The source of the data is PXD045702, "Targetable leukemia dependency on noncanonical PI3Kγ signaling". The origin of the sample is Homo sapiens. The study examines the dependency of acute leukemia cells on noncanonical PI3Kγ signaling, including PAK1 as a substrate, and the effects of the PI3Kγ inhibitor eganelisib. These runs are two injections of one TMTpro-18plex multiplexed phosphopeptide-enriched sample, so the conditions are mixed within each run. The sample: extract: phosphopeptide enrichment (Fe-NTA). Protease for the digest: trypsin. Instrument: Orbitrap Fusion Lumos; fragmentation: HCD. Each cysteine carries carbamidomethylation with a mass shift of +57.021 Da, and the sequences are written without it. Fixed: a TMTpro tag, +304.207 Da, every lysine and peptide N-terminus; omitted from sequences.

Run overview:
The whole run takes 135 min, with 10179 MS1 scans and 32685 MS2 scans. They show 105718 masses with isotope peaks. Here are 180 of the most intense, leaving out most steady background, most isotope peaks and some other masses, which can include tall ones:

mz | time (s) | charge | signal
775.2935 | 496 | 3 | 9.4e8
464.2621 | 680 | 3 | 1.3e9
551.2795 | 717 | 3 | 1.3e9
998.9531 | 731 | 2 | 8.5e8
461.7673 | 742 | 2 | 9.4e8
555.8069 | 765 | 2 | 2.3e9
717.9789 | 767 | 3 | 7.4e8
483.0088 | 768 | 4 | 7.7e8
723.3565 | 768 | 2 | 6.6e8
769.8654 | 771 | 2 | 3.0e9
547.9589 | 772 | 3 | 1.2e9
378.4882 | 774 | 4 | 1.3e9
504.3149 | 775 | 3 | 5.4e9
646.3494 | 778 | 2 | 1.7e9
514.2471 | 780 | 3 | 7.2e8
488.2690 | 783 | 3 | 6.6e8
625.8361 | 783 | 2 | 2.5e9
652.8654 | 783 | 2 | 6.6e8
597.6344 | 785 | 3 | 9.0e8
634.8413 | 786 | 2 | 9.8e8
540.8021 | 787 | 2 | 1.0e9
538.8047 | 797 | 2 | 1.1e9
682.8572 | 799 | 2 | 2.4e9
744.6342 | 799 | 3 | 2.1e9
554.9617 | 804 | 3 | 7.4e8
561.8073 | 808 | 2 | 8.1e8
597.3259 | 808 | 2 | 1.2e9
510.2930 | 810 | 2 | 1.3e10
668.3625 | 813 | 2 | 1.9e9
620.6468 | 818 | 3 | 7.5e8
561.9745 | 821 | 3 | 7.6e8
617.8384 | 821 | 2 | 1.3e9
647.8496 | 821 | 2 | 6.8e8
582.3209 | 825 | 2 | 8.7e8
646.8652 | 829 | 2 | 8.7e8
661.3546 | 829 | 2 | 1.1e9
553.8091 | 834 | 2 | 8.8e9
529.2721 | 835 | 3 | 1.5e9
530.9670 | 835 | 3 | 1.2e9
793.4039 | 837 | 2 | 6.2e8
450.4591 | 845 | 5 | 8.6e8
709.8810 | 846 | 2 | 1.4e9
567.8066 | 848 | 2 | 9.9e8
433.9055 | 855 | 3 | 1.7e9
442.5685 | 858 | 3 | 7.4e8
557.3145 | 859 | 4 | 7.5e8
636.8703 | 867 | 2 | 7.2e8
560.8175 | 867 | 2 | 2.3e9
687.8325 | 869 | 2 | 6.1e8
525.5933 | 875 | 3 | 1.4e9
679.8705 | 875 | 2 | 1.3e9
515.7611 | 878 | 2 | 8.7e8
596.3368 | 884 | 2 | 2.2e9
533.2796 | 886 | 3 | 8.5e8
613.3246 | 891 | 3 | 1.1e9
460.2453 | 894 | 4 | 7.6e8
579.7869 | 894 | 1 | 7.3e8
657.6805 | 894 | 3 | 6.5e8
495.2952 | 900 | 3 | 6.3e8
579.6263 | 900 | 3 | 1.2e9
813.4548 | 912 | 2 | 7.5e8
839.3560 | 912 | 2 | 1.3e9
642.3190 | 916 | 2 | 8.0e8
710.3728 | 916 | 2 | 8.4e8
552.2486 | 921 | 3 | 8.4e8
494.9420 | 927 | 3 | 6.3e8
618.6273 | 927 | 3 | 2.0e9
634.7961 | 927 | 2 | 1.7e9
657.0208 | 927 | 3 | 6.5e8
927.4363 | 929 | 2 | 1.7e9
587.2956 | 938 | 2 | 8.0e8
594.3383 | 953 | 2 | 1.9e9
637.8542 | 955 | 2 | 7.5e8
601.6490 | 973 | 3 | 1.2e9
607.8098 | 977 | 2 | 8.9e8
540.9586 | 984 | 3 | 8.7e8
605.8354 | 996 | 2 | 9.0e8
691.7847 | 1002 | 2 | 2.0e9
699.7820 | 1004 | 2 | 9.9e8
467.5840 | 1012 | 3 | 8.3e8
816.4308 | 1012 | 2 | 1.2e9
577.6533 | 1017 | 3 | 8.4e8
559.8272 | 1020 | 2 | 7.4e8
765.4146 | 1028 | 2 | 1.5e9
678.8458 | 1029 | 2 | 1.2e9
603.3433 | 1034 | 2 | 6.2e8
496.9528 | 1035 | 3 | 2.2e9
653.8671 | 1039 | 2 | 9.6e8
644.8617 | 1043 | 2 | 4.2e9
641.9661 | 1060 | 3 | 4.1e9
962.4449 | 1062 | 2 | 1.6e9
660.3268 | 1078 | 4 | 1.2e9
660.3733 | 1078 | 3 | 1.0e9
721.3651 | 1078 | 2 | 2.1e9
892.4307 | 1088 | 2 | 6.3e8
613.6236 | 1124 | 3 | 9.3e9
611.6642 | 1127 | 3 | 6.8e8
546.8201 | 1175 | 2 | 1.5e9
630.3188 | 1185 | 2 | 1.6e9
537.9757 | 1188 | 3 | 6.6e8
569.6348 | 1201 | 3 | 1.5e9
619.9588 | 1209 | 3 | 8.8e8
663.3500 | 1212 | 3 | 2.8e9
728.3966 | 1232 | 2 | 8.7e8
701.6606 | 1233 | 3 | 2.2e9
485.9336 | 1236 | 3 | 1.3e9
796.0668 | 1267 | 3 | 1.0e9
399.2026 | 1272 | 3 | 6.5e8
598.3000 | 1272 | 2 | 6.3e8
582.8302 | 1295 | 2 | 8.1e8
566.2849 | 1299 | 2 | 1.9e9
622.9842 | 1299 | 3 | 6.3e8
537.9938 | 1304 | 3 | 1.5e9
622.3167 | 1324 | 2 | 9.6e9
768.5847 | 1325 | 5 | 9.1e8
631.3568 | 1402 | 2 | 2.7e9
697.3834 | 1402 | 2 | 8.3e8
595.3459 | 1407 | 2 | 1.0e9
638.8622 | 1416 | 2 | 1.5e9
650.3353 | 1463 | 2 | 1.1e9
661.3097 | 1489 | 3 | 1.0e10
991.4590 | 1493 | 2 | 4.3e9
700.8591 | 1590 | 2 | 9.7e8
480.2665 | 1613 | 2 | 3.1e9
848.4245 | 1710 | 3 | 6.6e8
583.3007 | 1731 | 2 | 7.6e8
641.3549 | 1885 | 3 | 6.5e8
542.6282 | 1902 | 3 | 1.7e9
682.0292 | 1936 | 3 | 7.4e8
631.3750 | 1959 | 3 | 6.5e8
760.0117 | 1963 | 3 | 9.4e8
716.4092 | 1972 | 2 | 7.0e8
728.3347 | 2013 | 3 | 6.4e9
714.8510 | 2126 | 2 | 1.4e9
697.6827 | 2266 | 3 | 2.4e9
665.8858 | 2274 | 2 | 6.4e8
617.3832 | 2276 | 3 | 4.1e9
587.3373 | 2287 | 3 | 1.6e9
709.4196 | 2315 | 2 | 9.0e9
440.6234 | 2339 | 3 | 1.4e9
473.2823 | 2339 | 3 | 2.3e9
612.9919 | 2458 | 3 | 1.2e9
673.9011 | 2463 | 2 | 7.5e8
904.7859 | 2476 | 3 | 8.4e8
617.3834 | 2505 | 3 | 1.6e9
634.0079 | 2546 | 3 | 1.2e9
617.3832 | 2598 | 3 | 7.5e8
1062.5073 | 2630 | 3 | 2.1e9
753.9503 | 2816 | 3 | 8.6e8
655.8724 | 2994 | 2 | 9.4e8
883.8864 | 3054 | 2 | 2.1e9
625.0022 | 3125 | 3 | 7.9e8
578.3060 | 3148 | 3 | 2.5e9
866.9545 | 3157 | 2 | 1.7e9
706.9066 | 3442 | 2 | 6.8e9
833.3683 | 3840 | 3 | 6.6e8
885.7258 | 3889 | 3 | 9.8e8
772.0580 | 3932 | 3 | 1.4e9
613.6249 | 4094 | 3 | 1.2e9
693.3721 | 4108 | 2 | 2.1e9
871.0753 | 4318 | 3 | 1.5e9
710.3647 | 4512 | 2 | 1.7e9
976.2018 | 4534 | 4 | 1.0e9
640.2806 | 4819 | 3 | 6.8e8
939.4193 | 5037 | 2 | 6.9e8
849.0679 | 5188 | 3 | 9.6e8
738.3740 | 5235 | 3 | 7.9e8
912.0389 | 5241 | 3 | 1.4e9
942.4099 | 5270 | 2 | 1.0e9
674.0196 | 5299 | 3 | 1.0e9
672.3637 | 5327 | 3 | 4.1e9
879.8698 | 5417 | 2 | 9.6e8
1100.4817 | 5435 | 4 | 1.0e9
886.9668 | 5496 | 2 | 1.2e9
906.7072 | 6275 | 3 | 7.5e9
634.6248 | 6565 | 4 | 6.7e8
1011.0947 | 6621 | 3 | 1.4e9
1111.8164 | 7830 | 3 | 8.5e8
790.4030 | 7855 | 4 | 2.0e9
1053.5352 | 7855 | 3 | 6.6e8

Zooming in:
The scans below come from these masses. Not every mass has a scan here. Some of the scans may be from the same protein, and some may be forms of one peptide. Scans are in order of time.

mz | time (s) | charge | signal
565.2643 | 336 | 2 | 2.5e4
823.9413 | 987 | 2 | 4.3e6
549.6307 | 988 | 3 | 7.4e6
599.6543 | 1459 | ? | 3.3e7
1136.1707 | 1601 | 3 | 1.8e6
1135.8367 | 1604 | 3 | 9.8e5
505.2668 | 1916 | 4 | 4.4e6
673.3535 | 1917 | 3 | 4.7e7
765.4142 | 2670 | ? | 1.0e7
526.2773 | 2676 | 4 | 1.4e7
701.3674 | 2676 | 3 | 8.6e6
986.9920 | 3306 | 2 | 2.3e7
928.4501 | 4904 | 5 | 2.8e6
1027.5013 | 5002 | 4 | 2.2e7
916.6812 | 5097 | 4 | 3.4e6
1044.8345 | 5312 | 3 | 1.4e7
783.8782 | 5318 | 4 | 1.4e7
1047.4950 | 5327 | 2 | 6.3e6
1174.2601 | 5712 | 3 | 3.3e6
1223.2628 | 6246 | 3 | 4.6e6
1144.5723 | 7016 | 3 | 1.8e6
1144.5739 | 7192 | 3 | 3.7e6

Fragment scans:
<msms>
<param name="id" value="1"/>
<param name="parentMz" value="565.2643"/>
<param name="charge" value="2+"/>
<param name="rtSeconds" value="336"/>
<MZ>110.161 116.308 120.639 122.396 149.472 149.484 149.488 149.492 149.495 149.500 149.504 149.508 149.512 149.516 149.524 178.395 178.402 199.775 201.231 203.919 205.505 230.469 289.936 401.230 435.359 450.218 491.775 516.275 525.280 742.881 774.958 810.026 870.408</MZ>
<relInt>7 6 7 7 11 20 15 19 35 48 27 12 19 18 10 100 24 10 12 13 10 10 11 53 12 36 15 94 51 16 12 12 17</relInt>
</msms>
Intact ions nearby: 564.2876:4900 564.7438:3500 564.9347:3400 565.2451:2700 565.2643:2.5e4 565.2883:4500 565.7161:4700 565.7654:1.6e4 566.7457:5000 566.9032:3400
Peptide call: none found

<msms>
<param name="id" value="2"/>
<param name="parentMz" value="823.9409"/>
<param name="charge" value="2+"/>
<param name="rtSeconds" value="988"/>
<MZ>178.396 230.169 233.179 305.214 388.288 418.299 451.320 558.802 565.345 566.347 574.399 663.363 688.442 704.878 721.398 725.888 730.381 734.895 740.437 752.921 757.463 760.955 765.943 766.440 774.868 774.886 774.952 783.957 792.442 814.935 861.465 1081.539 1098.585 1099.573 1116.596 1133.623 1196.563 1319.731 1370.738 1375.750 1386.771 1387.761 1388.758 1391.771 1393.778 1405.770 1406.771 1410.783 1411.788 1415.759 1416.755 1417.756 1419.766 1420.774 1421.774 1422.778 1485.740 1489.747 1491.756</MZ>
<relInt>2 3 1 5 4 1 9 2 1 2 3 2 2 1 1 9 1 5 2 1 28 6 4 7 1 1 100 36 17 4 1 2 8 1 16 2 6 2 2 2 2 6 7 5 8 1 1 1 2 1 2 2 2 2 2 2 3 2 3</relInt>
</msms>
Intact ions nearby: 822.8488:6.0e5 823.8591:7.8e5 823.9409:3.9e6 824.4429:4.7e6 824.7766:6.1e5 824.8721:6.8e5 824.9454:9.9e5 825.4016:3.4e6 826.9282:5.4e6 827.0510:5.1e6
Peptide call: LRNS[Phospho]PEDK
Confidence: firm
Other contenders: -
From: Eukaryotic translation initiation factor 4E-binding protein 1 (EIF4EBP1, Q13541)
Interpreted peaks:
305.214 whole tag
418.299 b1
451.320 y1
566.347 y2
574.399 b2
688.442 b3
757.463 b4-H3PO4
774.952 parent-H3PO4++
792.442 y4
814.935 parent-H2O++
861.465 y5-H3PO4
1081.539 b6
1098.585 b7-H3PO4
1196.563 b7

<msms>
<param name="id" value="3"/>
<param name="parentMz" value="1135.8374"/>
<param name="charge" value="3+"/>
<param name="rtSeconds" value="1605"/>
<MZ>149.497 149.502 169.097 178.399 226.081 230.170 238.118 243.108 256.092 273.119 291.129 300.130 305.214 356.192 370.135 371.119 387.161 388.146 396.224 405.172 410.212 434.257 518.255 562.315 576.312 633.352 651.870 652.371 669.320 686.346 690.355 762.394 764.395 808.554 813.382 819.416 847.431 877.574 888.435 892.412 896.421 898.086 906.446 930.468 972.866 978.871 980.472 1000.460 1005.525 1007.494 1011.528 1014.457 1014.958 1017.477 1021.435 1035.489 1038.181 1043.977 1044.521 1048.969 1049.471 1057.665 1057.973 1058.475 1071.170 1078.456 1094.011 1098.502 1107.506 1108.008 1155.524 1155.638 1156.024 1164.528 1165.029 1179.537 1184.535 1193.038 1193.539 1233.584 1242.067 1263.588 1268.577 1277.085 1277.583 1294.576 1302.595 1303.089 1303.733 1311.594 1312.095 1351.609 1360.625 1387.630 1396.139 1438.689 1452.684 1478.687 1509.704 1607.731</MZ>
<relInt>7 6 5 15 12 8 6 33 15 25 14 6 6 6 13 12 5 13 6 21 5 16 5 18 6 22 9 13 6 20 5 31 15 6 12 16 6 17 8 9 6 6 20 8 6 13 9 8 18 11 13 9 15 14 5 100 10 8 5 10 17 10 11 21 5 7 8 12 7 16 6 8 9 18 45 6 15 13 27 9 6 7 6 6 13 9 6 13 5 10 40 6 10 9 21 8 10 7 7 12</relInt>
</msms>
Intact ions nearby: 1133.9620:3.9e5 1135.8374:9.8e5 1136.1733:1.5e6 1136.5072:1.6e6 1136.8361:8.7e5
Peptide call: EQAEGSEPTSGTEGPEHSVNGPAS[Phospho]PALNQGS
Confidence: firm
Other contenders: -
From: Receptor-type tyrosine-protein phosphatase C (PTPRC, P08575)
Interpreted peaks:
169.097 internal PA
243.108 internal NQ
273.119 y3-H2O
291.129 y3
300.130 internal NQG
305.214 whole tag
356.192 internal LNQ
387.161 y4-H2O
388.146 y4-NH3
396.224 internal PALN
405.172 y4
434.257 b1
518.255 y5
562.315 b2
633.352 b3
669.320 y7-NH3
686.346 y7
762.394 b4
819.416 b5
888.435 b6-H2O
906.446 b6
980.472 y11-H3PO4
1007.494 a7
1014.457 b17++
1014.958 b17++ M+1
1017.477 b7-H2O
1021.435 y10
1035.489 b7
1048.969 b18-H2O++
1049.471 b18-H2O++ M+1
1057.973 b18++
1058.475 b18++ M+1
1078.456 y11
1098.502 b19-H2O++
1107.506 b19++
1108.008 b19++ M+1
1155.524 b20-H2O++
1156.024 b20-NH3++
1164.528 b20++
1165.029 b20++ M+1
1184.535 b21-NH3++
1193.038 b21++
1193.539 b21++ M+1
1233.584 b9
1268.577 b23-NH3++
1277.085 b23++
1277.583 b23++ M+1
1311.594 b24-H3PO4++
1360.625 b11-NH3
1478.687 b12
1607.731 b13

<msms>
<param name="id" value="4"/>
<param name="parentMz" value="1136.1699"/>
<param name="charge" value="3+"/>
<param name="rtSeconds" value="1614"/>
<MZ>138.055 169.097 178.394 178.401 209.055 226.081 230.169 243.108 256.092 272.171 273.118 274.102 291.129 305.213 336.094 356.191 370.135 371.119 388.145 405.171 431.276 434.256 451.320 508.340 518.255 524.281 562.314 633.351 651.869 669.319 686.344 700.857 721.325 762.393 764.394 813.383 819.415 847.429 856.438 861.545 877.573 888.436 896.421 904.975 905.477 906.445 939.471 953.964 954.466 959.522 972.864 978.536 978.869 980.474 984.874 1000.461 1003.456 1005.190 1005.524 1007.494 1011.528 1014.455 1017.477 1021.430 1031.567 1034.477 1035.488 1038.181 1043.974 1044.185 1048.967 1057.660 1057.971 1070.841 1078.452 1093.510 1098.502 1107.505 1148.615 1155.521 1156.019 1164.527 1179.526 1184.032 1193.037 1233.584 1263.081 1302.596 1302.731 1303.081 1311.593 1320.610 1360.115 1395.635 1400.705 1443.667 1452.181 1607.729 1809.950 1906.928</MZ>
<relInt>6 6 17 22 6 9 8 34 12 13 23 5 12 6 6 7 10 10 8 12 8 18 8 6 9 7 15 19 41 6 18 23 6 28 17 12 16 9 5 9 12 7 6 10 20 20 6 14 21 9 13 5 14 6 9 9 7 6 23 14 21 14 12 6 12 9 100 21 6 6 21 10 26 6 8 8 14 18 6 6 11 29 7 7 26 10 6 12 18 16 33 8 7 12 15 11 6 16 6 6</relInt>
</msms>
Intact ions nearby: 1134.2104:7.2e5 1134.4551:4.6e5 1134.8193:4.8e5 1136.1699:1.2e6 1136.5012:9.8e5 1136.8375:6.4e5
Peptide call: EQAEGSEPTSGTEGPEHSVNGPAS[Phospho]PALNQGS with an M+1 precursor
Confidence: good
Other contenders: -
From: Receptor-type tyrosine-protein phosphatase C (PTPRC, P08575)
Interpreted peaks:
169.097 internal PA
243.108 internal NQ
273.118 y3-H2O
274.102 y3-NH3
291.129 y3
305.213 whole tag
336.094 internal PAS[Phospho]
356.191 internal LNQ
388.145 y4-NH3
405.171 y4
434.256 b1
518.255 y5
524.281 internal PALNQ
562.314 b2
633.351 b3
669.319 y7-NH3
686.344 y7
762.393 b4
819.415 b5
888.436 b6-H2O
906.445 b6
980.474 y11-H3PO4
1007.494 a7
1014.455 b17++
1017.477 b7-H2O
1021.430 y10
1035.488 b7
1048.967 b18-H2O++
1057.971 b18++
1078.452 y11
1098.502 b19-H2O++
1107.505 b19++
1155.521 b20-H2O++
1156.019 b20-NH3++
1164.527 b20++
1184.032 b21-H2O++
1193.037 b21++
1233.584 b9
1311.593 b24-H3PO4++
1320.610 b10
1360.115 b25-H3PO4++
1395.635 b26-H3PO4++
1452.181 b27-H3PO4++
1607.729 b13

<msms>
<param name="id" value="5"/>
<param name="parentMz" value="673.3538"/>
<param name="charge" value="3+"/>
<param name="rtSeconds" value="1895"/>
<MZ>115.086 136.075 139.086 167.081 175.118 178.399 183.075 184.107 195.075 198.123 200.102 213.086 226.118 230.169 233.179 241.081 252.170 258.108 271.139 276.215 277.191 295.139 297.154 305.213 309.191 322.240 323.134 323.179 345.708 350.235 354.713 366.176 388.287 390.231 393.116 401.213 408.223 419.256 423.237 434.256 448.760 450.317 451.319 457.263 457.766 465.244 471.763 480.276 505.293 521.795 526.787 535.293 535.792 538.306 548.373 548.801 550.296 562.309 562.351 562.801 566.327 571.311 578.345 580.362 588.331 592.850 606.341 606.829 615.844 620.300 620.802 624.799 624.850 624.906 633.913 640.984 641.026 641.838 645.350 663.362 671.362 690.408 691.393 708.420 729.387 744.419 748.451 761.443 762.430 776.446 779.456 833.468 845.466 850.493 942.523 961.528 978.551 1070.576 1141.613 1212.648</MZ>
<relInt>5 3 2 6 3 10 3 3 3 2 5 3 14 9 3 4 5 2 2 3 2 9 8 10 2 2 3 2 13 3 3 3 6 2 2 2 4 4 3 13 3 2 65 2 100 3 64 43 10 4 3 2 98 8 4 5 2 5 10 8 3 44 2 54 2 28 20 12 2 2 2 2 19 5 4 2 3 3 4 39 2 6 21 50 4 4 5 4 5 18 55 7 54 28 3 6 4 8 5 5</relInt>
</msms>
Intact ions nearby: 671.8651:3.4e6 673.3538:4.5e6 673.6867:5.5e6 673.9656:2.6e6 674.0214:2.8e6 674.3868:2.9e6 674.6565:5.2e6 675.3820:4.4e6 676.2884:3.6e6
Peptide call: EATGLS[Phospho]PQAAQEK
Confidence: firm
Other contenders: -
From: Zinc finger protein with KRAB and SCAN domains 1 (ZKSCAN1, P17029)
Interpreted peaks:
198.123 internal PQ-CO
200.102 internal QA
226.118 internal PQ
258.108 internal QE
271.139 internal QAA
297.154 internal PQA
305.213 whole tag
345.708 y3-H2O++
354.713 y3++
390.231 y4++
393.116 internal S[Phospho]PQ
434.256 b1
451.319 y1
505.293 b2
538.306 y7++
562.351 y2-H2O
578.345 a3
580.362 y2
588.331 b3-H2O
606.341 b3
645.350 b4-H2O
663.362 b4
690.408 y3-H2O
691.393 y3-NH3
708.420 y3
748.451 a5
761.443 y4-H2O
762.430 y4-NH3
776.446 b5
779.456 y4
833.468 y5-NH3
845.466 b6-H3PO4
850.493 y5
942.523 b7-H3PO4
961.528 y6-NH3
978.551 y6
1070.576 b8-H3PO4
1141.613 b9-H3PO4
1212.648 b10-H3PO4

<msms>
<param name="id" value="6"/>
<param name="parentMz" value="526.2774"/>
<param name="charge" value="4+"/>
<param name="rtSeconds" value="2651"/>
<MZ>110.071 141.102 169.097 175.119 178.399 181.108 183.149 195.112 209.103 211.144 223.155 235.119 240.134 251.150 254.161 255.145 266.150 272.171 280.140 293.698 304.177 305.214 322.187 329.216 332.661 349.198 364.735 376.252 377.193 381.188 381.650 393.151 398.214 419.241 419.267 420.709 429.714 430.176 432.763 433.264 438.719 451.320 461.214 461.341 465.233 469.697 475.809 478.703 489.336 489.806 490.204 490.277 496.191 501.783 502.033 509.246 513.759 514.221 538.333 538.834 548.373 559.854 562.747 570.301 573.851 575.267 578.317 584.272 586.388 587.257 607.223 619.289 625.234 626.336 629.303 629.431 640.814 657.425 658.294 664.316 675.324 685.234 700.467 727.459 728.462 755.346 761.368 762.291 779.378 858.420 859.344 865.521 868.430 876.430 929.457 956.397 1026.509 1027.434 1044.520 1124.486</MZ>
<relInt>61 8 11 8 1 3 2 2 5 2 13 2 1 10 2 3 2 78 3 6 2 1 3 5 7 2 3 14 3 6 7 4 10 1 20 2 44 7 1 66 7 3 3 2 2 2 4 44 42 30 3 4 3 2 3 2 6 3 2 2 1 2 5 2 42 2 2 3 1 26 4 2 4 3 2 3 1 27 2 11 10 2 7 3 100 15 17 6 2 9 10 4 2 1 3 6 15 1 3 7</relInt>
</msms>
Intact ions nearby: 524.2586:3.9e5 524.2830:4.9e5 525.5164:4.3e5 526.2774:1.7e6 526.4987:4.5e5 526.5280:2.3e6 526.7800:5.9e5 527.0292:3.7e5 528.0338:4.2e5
Peptide call: ALPAAHIPAPPHEGS[Phospho]PR
Confidence: firm
Other contenders: -
From: Zinc finger protein with KRAB and SCAN domains 1 (ZKSCAN1, P17029)
Interpreted peaks:
110.071 H immonium
141.102 internal PA-CO
169.097 internal PA
175.119 y1
181.108 internal AH-CO
183.149 internal LP-CO
195.112 internal PP
209.103 internal AH
211.144 internal LP
223.155 internal HI-CO
235.119 internal PH
240.134 internal PAA
251.150 internal HI
254.161 y2-H2O
255.145 y2-NH3
266.150 internal PAP
272.171 y2
280.140 internal AAH
305.214 whole tag
322.187 internal AHI
332.661 y6-H3PO4++
376.252 b1
377.193 internal PAAH
381.188 y7-H3PO4++
381.650 y6++
398.214 y4-H3PO4
419.241 internal AHIP
429.714 y8-H3PO4++
430.176 y7++
433.264 b6++
461.214 internal PPHE
461.341 a2
465.233 y9-H3PO4++
469.697 y8-H2O++
478.703 y8++
489.336 b2
489.806 b7++
490.277 internal PAAHI
496.191 y4
501.783 parent-H3PO4++++
502.033 parent-H3PO4++++ M+1
513.759 y10-H3PO4++
514.221 y9++
538.333 b8++
538.834 b8++ M+1
562.747 y10++
570.301 y11-H3PO4++
573.851 b9++
586.388 b3
607.223 y5-H2O
619.289 y11++
625.234 y5
629.303 internal PAPPHE
629.431 a4
657.425 b4
664.316 y6-H3PO4
685.234 internal PPHEGS[Phospho]
700.467 a5
728.462 b5
761.368 y7-H3PO4
762.291 y6
858.420 y8-H3PO4
859.344 y7
865.521 b6
929.457 y9-H3PO4
956.397 y8
1026.509 y10-H3PO4
1027.434 y9
1124.486 y10

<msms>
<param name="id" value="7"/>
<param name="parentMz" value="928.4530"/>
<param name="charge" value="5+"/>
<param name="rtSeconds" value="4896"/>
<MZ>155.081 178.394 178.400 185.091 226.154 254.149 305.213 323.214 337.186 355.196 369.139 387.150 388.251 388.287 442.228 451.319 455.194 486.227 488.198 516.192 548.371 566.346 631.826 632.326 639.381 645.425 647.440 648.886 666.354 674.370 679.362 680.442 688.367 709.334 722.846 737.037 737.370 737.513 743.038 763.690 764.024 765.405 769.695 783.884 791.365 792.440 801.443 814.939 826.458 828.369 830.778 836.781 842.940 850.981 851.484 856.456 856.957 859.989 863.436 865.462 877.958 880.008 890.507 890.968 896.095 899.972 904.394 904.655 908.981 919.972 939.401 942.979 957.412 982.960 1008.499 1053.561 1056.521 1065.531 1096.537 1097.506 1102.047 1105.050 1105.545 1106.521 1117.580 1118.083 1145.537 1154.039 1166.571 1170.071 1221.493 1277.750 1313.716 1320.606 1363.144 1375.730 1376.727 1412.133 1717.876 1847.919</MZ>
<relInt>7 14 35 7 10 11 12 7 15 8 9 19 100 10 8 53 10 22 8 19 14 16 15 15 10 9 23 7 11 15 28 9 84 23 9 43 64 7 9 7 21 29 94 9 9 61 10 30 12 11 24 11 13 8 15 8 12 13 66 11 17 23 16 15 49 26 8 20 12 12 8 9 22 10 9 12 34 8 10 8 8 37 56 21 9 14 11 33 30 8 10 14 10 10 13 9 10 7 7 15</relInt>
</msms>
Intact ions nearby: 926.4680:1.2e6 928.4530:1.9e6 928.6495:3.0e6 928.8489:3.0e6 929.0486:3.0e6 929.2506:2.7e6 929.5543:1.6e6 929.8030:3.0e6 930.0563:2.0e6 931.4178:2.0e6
Relative to scan 2, this peptide measures about 2991.36 Da heavier. Shared peaks include that scan's y1, y2 and y4.
Peptide call: T[Phospho]PPRDLPTIPGVTSPSSDEPPMEASQSHLRNS[Phospho]PEDK
Confidence: fair
Other contenders: T[Phospho]PPRDLPTIPGVTSPSSDEPPMEASQS[Phospho]HLRNSPEDK - speculative
From: Eukaryotic translation initiation factor 4E-binding protein 1 (EIF4EBP1, Q13541)
Interpreted peaks (best match):
254.149 internal PGV
305.213 whole tag
355.196 internal PGVT
387.150 internal PSSD
442.228 internal PGVTS
451.319 y1
455.194 internal EPPM
486.227 b1
516.192 internal PSSDE
566.346 y2
631.826 b8++
632.326 b8++ M+1
639.381 b9-H3PO4++
679.362 b9-H2O++
688.367 b9++
765.405 b11++
769.695 y17+++
783.884 y10++
792.440 y4
814.939 b12++
856.456 b13-H2O++
856.957 b13-NH3++
859.989 b14-H3PO4++
865.462 b13++
877.958 y13-H3PO4++
899.972 b14-H2O++
908.981 b14++
982.960 y14-NH3++
1056.521 y16-H3PO4++
1102.047 b18++
1105.050 y17-H3PO4++
1105.545 y17-H3PO4++ M+1
1117.580 b19-H3PO4++
1118.083 b19-H3PO4++ M+1
1154.039 y17++
1166.571 b19++
1277.750 b9-H3PO4
1375.730 b9
1376.727 b9 M+1

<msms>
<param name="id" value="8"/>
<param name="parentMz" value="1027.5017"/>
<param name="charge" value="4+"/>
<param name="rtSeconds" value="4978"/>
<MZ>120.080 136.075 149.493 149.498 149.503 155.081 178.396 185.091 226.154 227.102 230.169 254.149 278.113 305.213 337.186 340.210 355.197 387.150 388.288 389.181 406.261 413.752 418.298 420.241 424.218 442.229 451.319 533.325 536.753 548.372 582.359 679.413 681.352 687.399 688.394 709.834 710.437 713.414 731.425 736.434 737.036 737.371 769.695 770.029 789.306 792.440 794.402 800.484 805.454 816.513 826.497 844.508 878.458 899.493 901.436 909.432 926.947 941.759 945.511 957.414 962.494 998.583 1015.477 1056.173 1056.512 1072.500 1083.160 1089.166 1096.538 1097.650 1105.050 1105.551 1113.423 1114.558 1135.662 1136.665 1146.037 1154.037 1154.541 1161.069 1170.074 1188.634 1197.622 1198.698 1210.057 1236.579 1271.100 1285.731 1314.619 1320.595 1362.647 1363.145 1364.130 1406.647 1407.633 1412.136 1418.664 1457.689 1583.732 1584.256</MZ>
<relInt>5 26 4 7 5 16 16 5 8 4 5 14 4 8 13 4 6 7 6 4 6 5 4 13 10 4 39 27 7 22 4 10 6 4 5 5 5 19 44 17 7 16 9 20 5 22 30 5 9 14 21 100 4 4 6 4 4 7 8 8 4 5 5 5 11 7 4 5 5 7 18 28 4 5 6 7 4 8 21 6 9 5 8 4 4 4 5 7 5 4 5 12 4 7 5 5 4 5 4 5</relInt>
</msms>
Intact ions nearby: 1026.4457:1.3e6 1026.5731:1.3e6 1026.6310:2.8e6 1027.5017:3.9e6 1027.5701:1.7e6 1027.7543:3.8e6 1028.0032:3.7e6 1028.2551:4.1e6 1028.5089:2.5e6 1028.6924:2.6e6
Peptide call: DLPTIPGVTSPSSDEPPMEASQSHLRNS[Phospho]PEDK
Confidence: fair
Other contenders: DLPTIPGVTSPSSDEPPMEASQS[Phospho]HLRNSPEDK - speculative; DLPTIPGVTSPSSDEPPMEAS[Phospho]QSHLRNSPEDK - speculative
From: Eukaryotic translation initiation factor 4E-binding protein 1 (EIF4EBP1, Q13541)
Interpreted peaks (best match):
254.149 internal PGV
305.213 whole tag
355.197 internal PGVT
387.150 internal PSSD
420.241 b1
442.229 internal PGVTS
451.319 y1
533.325 b2
713.414 b4-H2O
731.425 b4
769.695 y17+++
770.029 y17+++ M+1
792.440 y4
816.513 a5
826.497 b5-H2O
844.508 b5
926.947 y13++
998.583 b7
1097.650 b8
1105.050 y17-H3PO4++
1105.551 y17-H3PO4++ M+1
1154.037 y17++
1198.698 b9
1210.057 y18-NH3++
1285.731 b10
1362.647 y22-H3PO4++
1363.145 y22-H3PO4++ M+1

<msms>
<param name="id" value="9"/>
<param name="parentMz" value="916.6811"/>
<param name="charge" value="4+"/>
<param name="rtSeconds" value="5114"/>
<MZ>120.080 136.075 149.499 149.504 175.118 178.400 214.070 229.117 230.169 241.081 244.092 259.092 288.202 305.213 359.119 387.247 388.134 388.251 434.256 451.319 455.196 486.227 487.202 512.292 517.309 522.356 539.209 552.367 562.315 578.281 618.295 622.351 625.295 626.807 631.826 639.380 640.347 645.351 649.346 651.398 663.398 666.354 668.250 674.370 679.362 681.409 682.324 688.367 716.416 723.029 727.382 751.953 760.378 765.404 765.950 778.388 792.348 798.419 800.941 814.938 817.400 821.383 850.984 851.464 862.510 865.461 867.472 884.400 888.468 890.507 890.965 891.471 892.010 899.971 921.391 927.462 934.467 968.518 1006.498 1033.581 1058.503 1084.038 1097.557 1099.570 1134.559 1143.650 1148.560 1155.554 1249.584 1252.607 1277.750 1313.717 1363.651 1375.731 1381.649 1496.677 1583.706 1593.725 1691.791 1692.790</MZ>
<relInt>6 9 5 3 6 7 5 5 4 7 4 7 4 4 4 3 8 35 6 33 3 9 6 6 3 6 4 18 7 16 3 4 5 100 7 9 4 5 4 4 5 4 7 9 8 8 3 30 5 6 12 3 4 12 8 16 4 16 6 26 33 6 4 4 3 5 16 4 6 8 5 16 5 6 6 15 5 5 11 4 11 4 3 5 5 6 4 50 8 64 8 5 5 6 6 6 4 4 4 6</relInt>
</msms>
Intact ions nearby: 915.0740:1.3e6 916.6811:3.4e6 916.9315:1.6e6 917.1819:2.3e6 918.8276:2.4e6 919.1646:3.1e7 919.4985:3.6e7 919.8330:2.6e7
Peptide call: T[Phospho]PPRDLPTIPGVTS[Phospho]PSSDEPPMEASQSHLR
Confidence: good
Other contenders: -
From: Eukaryotic translation initiation factor 4E-binding protein 1 (EIF4EBP1, Q13541)
Interpreted peaks:
175.118 y1
229.117 internal DL
288.202 y2
305.213 whole tag
455.196 internal EPPM
486.227 b1
512.292 y4
578.281 y10++
618.295 y11-NH3++
626.807 y11++
631.826 b8++
639.380 b9-H3PO4++
640.347 y5
679.362 b9-H2O++
682.324 y12-H2O++
688.367 b9++
716.416 b11-H3PO4++
727.382 y6
765.404 b11++
765.950 b12-H3PO4++
798.419 y7
814.938 b12++
865.461 b13++
884.400 y16++
899.971 b14-H3PO4++
927.462 y8
1058.503 y9
1155.554 y10
1252.607 y11
1277.750 b9-H3PO4
1375.731 b9
1381.649 y12
1496.677 y13
1583.706 y14

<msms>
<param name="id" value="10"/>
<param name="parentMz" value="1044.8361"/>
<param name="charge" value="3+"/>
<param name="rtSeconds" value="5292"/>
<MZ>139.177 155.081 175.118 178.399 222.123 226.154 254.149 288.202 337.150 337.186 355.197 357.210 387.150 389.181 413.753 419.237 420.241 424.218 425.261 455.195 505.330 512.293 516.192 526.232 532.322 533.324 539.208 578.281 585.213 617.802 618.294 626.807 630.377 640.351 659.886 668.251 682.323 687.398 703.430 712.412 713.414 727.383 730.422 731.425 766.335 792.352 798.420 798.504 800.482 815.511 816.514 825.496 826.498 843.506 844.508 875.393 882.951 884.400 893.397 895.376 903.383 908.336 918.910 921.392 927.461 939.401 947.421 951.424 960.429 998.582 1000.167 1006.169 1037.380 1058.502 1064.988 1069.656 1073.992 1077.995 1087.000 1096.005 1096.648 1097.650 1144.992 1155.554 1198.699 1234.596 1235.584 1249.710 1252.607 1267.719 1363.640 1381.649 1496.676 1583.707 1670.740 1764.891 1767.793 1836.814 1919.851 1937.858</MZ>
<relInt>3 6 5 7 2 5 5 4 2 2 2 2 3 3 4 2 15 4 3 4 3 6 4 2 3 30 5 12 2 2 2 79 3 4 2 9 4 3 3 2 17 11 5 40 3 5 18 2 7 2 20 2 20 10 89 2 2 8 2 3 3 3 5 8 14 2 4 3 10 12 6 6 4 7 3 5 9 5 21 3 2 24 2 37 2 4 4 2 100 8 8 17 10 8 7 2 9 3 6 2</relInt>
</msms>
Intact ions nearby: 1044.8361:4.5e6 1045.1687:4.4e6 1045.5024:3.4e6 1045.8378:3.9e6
Against scan 9, this peptide measures about 531.21 Da lighter. The peaks in common include that scan's y10, y10++, y11, y11++, y12, y13, y14 and y16++. Shifted by that mass: scan 9's b9 to 844.508 (b5 here).
Peptide call: DLPTIPGVTS[Phospho]PSSDEPPMEASQSHLR
Confidence: firm
Other contenders: -
From: Eukaryotic translation initiation factor 4E-binding protein 1 (EIF4EBP1, Q13541)
Interpreted peaks:
155.081 internal PG
175.118 y1
254.149 internal PGV
288.202 y2
355.197 internal PGVT
387.150 internal PSSD
420.241 b1
425.261 y3
455.195 internal EPPM
505.330 a2
512.293 y4
516.192 internal PSSDE
526.232 internal PPMEA
533.324 b2
578.281 y10++
617.802 y11-H2O++
618.294 y11-NH3++
626.807 y11++
630.377 b3
640.351 y5
682.323 y12-H2O++
703.430 a4
713.414 b4-H2O
727.383 y6
731.425 b4
792.352 y14++
798.420 y7
816.514 a5
826.498 b5-H2O
844.508 b5
875.393 y16-H2O++
884.400 y16++
918.910 y17-H3PO4++
927.461 y8
998.582 b7
1058.502 y9
1069.656 a8
1096.005 y21-H3PO4++
1097.650 b8
1144.992 y21++
1155.554 y10
1198.699 b9
1234.596 y11-H2O
1235.584 y11-NH3
1252.607 y11
1267.719 b10-H3PO4
1363.640 y12-H2O
1381.649 y12
1496.676 y13
1583.707 y14
1670.740 y15
1767.793 y16
1836.814 y17-H3PO4
1937.858 y18-H3PO4

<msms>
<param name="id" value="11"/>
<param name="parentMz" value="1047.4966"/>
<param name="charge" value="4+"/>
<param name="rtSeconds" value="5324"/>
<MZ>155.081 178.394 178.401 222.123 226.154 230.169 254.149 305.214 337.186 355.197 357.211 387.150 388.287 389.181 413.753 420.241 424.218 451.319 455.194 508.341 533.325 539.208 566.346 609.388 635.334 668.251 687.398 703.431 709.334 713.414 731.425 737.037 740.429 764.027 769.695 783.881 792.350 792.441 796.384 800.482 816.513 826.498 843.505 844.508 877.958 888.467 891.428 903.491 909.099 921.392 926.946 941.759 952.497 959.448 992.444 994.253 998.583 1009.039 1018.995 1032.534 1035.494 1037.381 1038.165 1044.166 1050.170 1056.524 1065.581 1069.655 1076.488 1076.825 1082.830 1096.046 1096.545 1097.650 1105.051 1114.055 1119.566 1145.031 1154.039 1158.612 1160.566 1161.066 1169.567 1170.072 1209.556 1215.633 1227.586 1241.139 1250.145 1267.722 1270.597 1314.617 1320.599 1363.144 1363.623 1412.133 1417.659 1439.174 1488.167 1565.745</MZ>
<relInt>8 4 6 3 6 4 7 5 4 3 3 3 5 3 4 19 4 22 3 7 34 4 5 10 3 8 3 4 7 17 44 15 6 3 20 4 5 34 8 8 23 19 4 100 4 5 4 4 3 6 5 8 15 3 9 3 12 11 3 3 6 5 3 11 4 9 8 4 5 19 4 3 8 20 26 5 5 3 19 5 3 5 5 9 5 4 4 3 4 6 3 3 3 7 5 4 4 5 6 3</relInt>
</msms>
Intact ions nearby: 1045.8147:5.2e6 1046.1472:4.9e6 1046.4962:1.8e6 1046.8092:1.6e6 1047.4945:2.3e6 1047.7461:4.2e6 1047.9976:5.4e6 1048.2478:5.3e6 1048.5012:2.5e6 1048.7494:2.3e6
Compared with scan 10, the neutral mass is about 1054.47 Da heavier. The peaks in common include scan 10's b1, b2, b4, b5, b7 and b8. Moved by the same mass, divided by the ion's charge: that scan's y11++ to 1154.039 (y17++ here).
Peptide call: DLPTIPGVTS[Phospho]PSSDEPPMEASQSHLRNS[Phospho]PEDK
Confidence: fair
Other contenders: DLPTIPGVTSPS[Phospho]SDEPPMEASQSHLRNS[Phospho]PEDK - speculative; DLPTIPGVTS[Phospho]PSSDEPPMEASQS[Phospho]HLRNSPEDK - speculative; DLPTIPGVT[Phospho]SPSSDEPPMEASQSHLRNS[Phospho]PEDK - speculative
From: Eukaryotic translation initiation factor 4E-binding protein 1 (EIF4EBP1, Q13541)
Interpreted peaks (best match):
155.081 internal PG
254.149 internal PGV
305.214 whole tag
355.197 internal PGVT
387.150 internal PSSD
420.241 b1
451.319 y1
455.194 internal EPPM
533.325 b2
566.346 y2
703.431 a4
713.414 b4-H2O
731.425 b4
769.695 y17+++
783.881 y10++
792.441 y4
816.513 a5
826.498 b5-H2O
844.508 b5
877.958 y13-H3PO4++
891.428 y12++
926.946 y13++
959.448 y5
998.583 b7
1056.524 y16-H3PO4++
1069.655 a8
1097.650 b8
1105.051 y17-H3PO4++
1145.031 y17-H2O++
1154.039 y17++
1169.567 y18-H3PO4++
1170.072 y18-H3PO4++ M+1
1209.556 y18-H2O++
1267.722 b10-H3PO4
1270.597 y20-H3PO4++

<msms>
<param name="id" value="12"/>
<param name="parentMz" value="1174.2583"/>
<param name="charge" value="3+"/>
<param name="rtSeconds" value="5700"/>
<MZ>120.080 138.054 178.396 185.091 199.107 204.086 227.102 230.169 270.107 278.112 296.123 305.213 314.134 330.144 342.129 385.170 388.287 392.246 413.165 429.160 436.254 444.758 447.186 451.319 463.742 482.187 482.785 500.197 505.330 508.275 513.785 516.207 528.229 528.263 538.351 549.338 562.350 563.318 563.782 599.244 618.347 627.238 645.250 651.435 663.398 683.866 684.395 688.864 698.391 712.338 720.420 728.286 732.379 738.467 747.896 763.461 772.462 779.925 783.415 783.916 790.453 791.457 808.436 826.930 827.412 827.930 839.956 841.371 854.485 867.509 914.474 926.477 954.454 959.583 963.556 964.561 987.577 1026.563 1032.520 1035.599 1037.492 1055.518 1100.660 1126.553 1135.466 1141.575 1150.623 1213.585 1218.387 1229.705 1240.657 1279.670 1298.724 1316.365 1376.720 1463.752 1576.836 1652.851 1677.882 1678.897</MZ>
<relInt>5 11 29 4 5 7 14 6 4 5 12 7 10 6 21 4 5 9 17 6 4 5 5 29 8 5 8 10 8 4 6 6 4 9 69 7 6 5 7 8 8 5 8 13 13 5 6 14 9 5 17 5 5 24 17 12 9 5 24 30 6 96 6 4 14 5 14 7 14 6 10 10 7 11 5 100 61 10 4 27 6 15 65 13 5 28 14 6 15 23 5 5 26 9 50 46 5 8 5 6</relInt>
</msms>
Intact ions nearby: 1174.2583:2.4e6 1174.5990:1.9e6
Peptide call: SLGTGAPVIES[Phospho]PYGETISPEDAPESISK with an M+1 precursor
Confidence: firm
Other contenders: -
From: Cleavage stimulation factor subunit 2 (CSTF2, P33240)
Interpreted peaks:
185.091 internal SP
199.107 internal PE-CO
227.102 internal PE
296.123 internal SPE-H2O
305.213 whole tag
314.134 internal SPE
342.129 internal PED
385.170 internal APES
392.246 b1
413.165 internal PEDA
429.160 internal SPED
447.186 internal PYGE
451.319 y1
482.785 y6++
505.330 b2
538.351 y2
562.350 b3
651.435 y3
663.398 b4
688.864 y10++
720.420 b5
732.379 y11++
738.467 y4
763.461 a6
791.457 b6
867.509 y5
959.583 a8
964.561 y6
987.577 b8
1035.599 y7
1100.660 b9
1150.623 y8
1229.705 b10
1279.670 y9
1298.724 b11-H3PO4
1376.720 y10
1463.752 y11
1576.836 y12
1677.882 y13
1678.897 y13 M+1

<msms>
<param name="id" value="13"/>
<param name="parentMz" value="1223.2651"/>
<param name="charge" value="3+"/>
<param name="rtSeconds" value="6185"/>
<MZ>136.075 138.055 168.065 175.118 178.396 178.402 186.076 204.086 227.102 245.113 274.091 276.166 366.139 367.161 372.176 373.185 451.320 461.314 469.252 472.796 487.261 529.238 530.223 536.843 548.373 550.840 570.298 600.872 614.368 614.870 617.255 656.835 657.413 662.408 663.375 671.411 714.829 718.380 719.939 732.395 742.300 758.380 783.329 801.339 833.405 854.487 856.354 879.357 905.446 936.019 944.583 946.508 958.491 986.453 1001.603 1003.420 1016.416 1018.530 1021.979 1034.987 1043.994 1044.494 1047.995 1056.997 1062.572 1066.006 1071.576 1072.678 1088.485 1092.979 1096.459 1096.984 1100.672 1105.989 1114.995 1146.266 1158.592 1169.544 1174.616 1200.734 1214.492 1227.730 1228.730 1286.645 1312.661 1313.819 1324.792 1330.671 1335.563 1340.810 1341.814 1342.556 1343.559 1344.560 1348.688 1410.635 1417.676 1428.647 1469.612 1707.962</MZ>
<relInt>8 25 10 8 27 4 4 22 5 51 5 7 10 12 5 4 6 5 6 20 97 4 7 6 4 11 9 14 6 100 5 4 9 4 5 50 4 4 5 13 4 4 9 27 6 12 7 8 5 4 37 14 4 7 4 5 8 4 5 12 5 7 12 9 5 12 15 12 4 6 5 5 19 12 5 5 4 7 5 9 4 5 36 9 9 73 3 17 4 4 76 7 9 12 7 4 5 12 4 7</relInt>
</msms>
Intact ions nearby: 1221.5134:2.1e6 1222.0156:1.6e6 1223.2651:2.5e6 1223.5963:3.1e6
Peptide call: RVVLGDGVQLPPGDYSTT[Phospho]PGGTLFSTT[Phospho]PGGTR
Confidence: fair
Other contenders: RVVLGDGVQLPPGDYS[Phospho]TTPGGTLFSTT[Phospho]PGGTR - speculative; RVVLGDGVQLPPGDYST[Phospho]TPGGTLFSTT[Phospho]PGGTR - speculative
From: Eukaryotic translation initiation factor 4E-binding protein 1 (EIF4EBP1, Q13541)
Interpreted peaks (best match):
136.075 Y immonium
175.118 y1
276.166 y2
367.161 internal PPGD
373.185 y4-NH3
461.314 b1
469.252 y5-H2O
472.796 b6++
487.261 y5
530.223 internal PPGDY
550.840 b8++
570.298 y6-H3PO4
614.870 b9++
617.255 internal PPGDYS
662.408 b10-H2O++
671.411 b10++
714.829 y14++
719.939 b11++
758.380 y8-H3PO4
854.487 b14++
856.354 y8
905.446 y9-H3PO4
936.019 b15++
944.583 b6
1001.603 b7
1003.420 y9
1018.530 y10-H3PO4
1071.576 b18-H3PO4++
1072.678 a8
1100.672 b8
1114.995 y22-H3PO4++
1200.734 a9
1228.730 b9
1313.819 a10
1324.792 b10-NH3
1330.671 y14-H3PO4
1341.814 b10
1410.635 y14-H2O
1428.647 y14
1707.962 b14

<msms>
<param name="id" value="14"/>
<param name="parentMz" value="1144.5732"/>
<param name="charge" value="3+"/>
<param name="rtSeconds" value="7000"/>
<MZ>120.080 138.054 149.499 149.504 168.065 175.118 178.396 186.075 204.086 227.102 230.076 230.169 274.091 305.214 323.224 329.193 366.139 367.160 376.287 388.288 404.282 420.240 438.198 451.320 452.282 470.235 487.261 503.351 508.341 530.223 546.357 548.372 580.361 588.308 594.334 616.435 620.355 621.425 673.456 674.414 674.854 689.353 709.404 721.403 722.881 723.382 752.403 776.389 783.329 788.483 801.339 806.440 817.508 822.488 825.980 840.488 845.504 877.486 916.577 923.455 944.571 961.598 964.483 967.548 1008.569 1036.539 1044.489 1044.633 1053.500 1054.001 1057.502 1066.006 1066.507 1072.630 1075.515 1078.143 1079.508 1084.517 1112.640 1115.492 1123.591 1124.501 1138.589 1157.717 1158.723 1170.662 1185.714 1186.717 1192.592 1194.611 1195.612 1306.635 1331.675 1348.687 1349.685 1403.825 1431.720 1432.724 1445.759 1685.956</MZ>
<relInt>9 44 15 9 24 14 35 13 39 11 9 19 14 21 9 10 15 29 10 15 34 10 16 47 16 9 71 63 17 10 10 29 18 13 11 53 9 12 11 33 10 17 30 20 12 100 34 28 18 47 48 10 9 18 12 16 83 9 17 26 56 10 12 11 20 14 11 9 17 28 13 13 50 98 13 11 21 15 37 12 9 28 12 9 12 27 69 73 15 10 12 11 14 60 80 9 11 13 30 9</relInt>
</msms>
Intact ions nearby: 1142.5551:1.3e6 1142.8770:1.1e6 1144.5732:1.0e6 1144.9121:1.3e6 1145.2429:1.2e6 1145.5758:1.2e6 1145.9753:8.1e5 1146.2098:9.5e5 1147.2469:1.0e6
Peptide call: VVLGDGVQLPPGDYSTT[Phospho]PGGTLFSTTPGGTR
Confidence: fair
Other contenders: VVLGDGVQLPPGDYS[Phospho]TTPGGTLFSTTPGGTR - speculative; VVLGDGVQLPPGDYST[Phospho]TPGGTLFSTTPGGTR - speculative
From: Eukaryotic translation initiation factor 4E-binding protein 1 (EIF4EBP1, Q13541)
Interpreted peaks (best match):
120.080 F immonium
175.118 y1
230.076 internal GDG
305.214 whole tag
367.160 internal PPGD
376.287 a1
404.282 b1
470.235 y5-NH3
487.261 y5
503.351 b2
530.223 internal PPGDY
588.308 y6
616.435 b3
673.456 b4
689.353 y7
776.389 y8
788.483 b5
817.508 a6
845.504 b6
916.577 a7
923.455 y9
944.571 b7
1036.539 y10
1044.633 a8
1072.630 b8
1115.492 y22-NH3++
1157.717 a9
1158.723 a9 M+1
1185.714 b9
1186.717 b9 M+1
1194.611 y12
1195.612 y12 M+1
1348.687 y14
1349.685 y14 M+1
1431.720 y15-H3PO4
1432.724 y15-H3PO4 M+1

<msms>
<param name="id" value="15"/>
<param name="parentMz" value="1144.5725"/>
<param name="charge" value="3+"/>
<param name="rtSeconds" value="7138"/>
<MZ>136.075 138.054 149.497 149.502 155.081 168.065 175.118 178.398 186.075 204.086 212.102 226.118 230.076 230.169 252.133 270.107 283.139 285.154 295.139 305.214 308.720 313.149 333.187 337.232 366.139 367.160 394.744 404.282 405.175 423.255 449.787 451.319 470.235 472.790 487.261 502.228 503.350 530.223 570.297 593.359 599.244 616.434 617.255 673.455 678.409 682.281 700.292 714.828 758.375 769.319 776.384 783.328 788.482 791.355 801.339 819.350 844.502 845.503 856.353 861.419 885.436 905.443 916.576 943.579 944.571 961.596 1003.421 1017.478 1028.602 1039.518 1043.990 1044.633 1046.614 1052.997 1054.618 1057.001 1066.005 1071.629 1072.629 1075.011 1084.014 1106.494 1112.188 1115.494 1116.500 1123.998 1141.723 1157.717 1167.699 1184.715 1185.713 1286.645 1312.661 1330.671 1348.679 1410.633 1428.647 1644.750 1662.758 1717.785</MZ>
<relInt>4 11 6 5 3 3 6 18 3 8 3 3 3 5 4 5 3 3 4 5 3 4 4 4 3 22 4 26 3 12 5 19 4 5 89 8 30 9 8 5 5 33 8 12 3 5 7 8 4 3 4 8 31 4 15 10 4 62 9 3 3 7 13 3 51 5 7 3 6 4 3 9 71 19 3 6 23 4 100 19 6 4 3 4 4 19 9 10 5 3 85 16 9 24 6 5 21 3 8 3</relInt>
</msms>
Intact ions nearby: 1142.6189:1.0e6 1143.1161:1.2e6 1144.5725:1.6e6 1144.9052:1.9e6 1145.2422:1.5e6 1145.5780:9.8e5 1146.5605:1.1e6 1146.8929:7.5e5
Peptide call: VVLGDGVQLPPGDYSTTPGGTLFSTT[Phospho]PGGTR
Confidence: good
Other contenders: -
From: Eukaryotic translation initiation factor 4E-binding protein 1 (EIF4EBP1, Q13541)
Interpreted peaks:
136.075 Y immonium
155.081 internal PG
175.118 y1
212.102 internal PGG
230.076 internal GDG
252.133 internal PPG
270.107 internal PGD
285.154 internal GVQ
305.214 whole tag
313.149 internal TPGG
333.187 y3
367.160 internal PPGD
404.282 b1
470.235 y5-NH3
487.261 y5
503.350 b2
530.223 internal PPGDY
570.297 y6-H3PO4
616.434 b3
617.255 internal PPGDYS
673.455 b4
714.828 y14++
758.375 y8-H3PO4
769.319 y7
788.482 b5
845.503 b6
856.353 y8
905.443 y9-H3PO4
916.576 a7
944.571 b7
1003.421 y9
1044.633 a8
1054.618 b8-H2O
1072.629 b8
1075.011 y22-H3PO4++
1115.494 y22-NH3++
1116.500 y10
1123.998 y22++
1157.717 a9
1167.699 b9-H2O
1185.713 b9
1330.671 y14-H3PO4
1410.633 y14-H2O
1428.647 y14
1717.785 y17

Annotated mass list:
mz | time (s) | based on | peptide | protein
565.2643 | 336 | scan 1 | unknown | -
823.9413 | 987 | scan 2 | LRNS[Phospho]PEDK | EIF4EBP1
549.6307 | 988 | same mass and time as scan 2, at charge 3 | LRNS[Phospho]PEDK | EIF4EBP1
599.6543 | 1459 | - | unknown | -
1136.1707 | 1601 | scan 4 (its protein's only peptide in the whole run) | EQAEGSEPTSGTEGPEHSVNGPAS[Phospho]PALNQGS with an M+1 precursor | PTPRC (rests on one peptide)
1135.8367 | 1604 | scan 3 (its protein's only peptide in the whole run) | EQAEGSEPTSGTEGPEHSVNGPAS[Phospho]PALNQGS | PTPRC (rests on one peptide)
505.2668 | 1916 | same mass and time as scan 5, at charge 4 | EATGLS[Phospho]PQAAQEK | ZKSCAN1
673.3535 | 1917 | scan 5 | EATGLS[Phospho]PQAAQEK | ZKSCAN1
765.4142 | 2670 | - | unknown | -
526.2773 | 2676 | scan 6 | ALPAAHIPAPPHEGS[Phospho]PR | ZKSCAN1
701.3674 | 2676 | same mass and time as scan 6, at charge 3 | ALPAAHIPAPPHEGS[Phospho]PR | ZKSCAN1
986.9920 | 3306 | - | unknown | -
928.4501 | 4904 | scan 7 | T[Phospho]PPRDLPTIPGVTSPSSDEPPMEASQSHLRNS[Phospho]PEDK (site uncertain) | EIF4EBP1
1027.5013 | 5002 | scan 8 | DLPTIPGVTSPSSDEPPMEASQSHLRNS[Phospho]PEDK (site uncertain) | EIF4EBP1
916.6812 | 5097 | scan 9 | T[Phospho]PPRDLPTIPGVTS[Phospho]PSSDEPPMEASQSHLR | EIF4EBP1
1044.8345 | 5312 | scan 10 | DLPTIPGVTS[Phospho]PSSDEPPMEASQSHLR | EIF4EBP1
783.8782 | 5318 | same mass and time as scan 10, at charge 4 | DLPTIPGVTS[Phospho]PSSDEPPMEASQSHLR | EIF4EBP1
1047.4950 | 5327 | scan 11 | DLPTIPGVTS[Phospho]PSSDEPPMEASQSHLRNS[Phospho]PEDK (site uncertain) | EIF4EBP1
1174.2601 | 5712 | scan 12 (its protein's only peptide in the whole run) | SLGTGAPVIES[Phospho]PYGETISPEDAPESISK with an M+1 precursor | CSTF2 (rests on one peptide)
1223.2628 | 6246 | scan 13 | RVVLGDGVQLPPGDYSTT[Phospho]PGGTLFSTT[Phospho]PGGTR (site uncertain) | EIF4EBP1
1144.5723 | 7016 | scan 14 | VVLGDGVQLPPGDYSTT[Phospho]PGGTLFSTTPGGTR (site uncertain) | EIF4EBP1
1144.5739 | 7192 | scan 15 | VVLGDGVQLPPGDYSTTPGGTLFSTT[Phospho]PGGTR | EIF4EBP1

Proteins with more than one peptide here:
- Scans 2, 7, 8, 9, 10, 11, 13, 14 and 15: 7 peptides of Eukaryotic translation initiation factor 4E-binding protein 1 (EIF4EBP1, Q13541). These scans cover residues 20-51 and 70-105 of its 118 residues.
- Scans 5 and 6: 2 peptides of Zinc finger protein with KRAB and SCAN domains 1 (ZKSCAN1, P17029). These scans cover residues 8-20 and 194-210 of its 563 residues.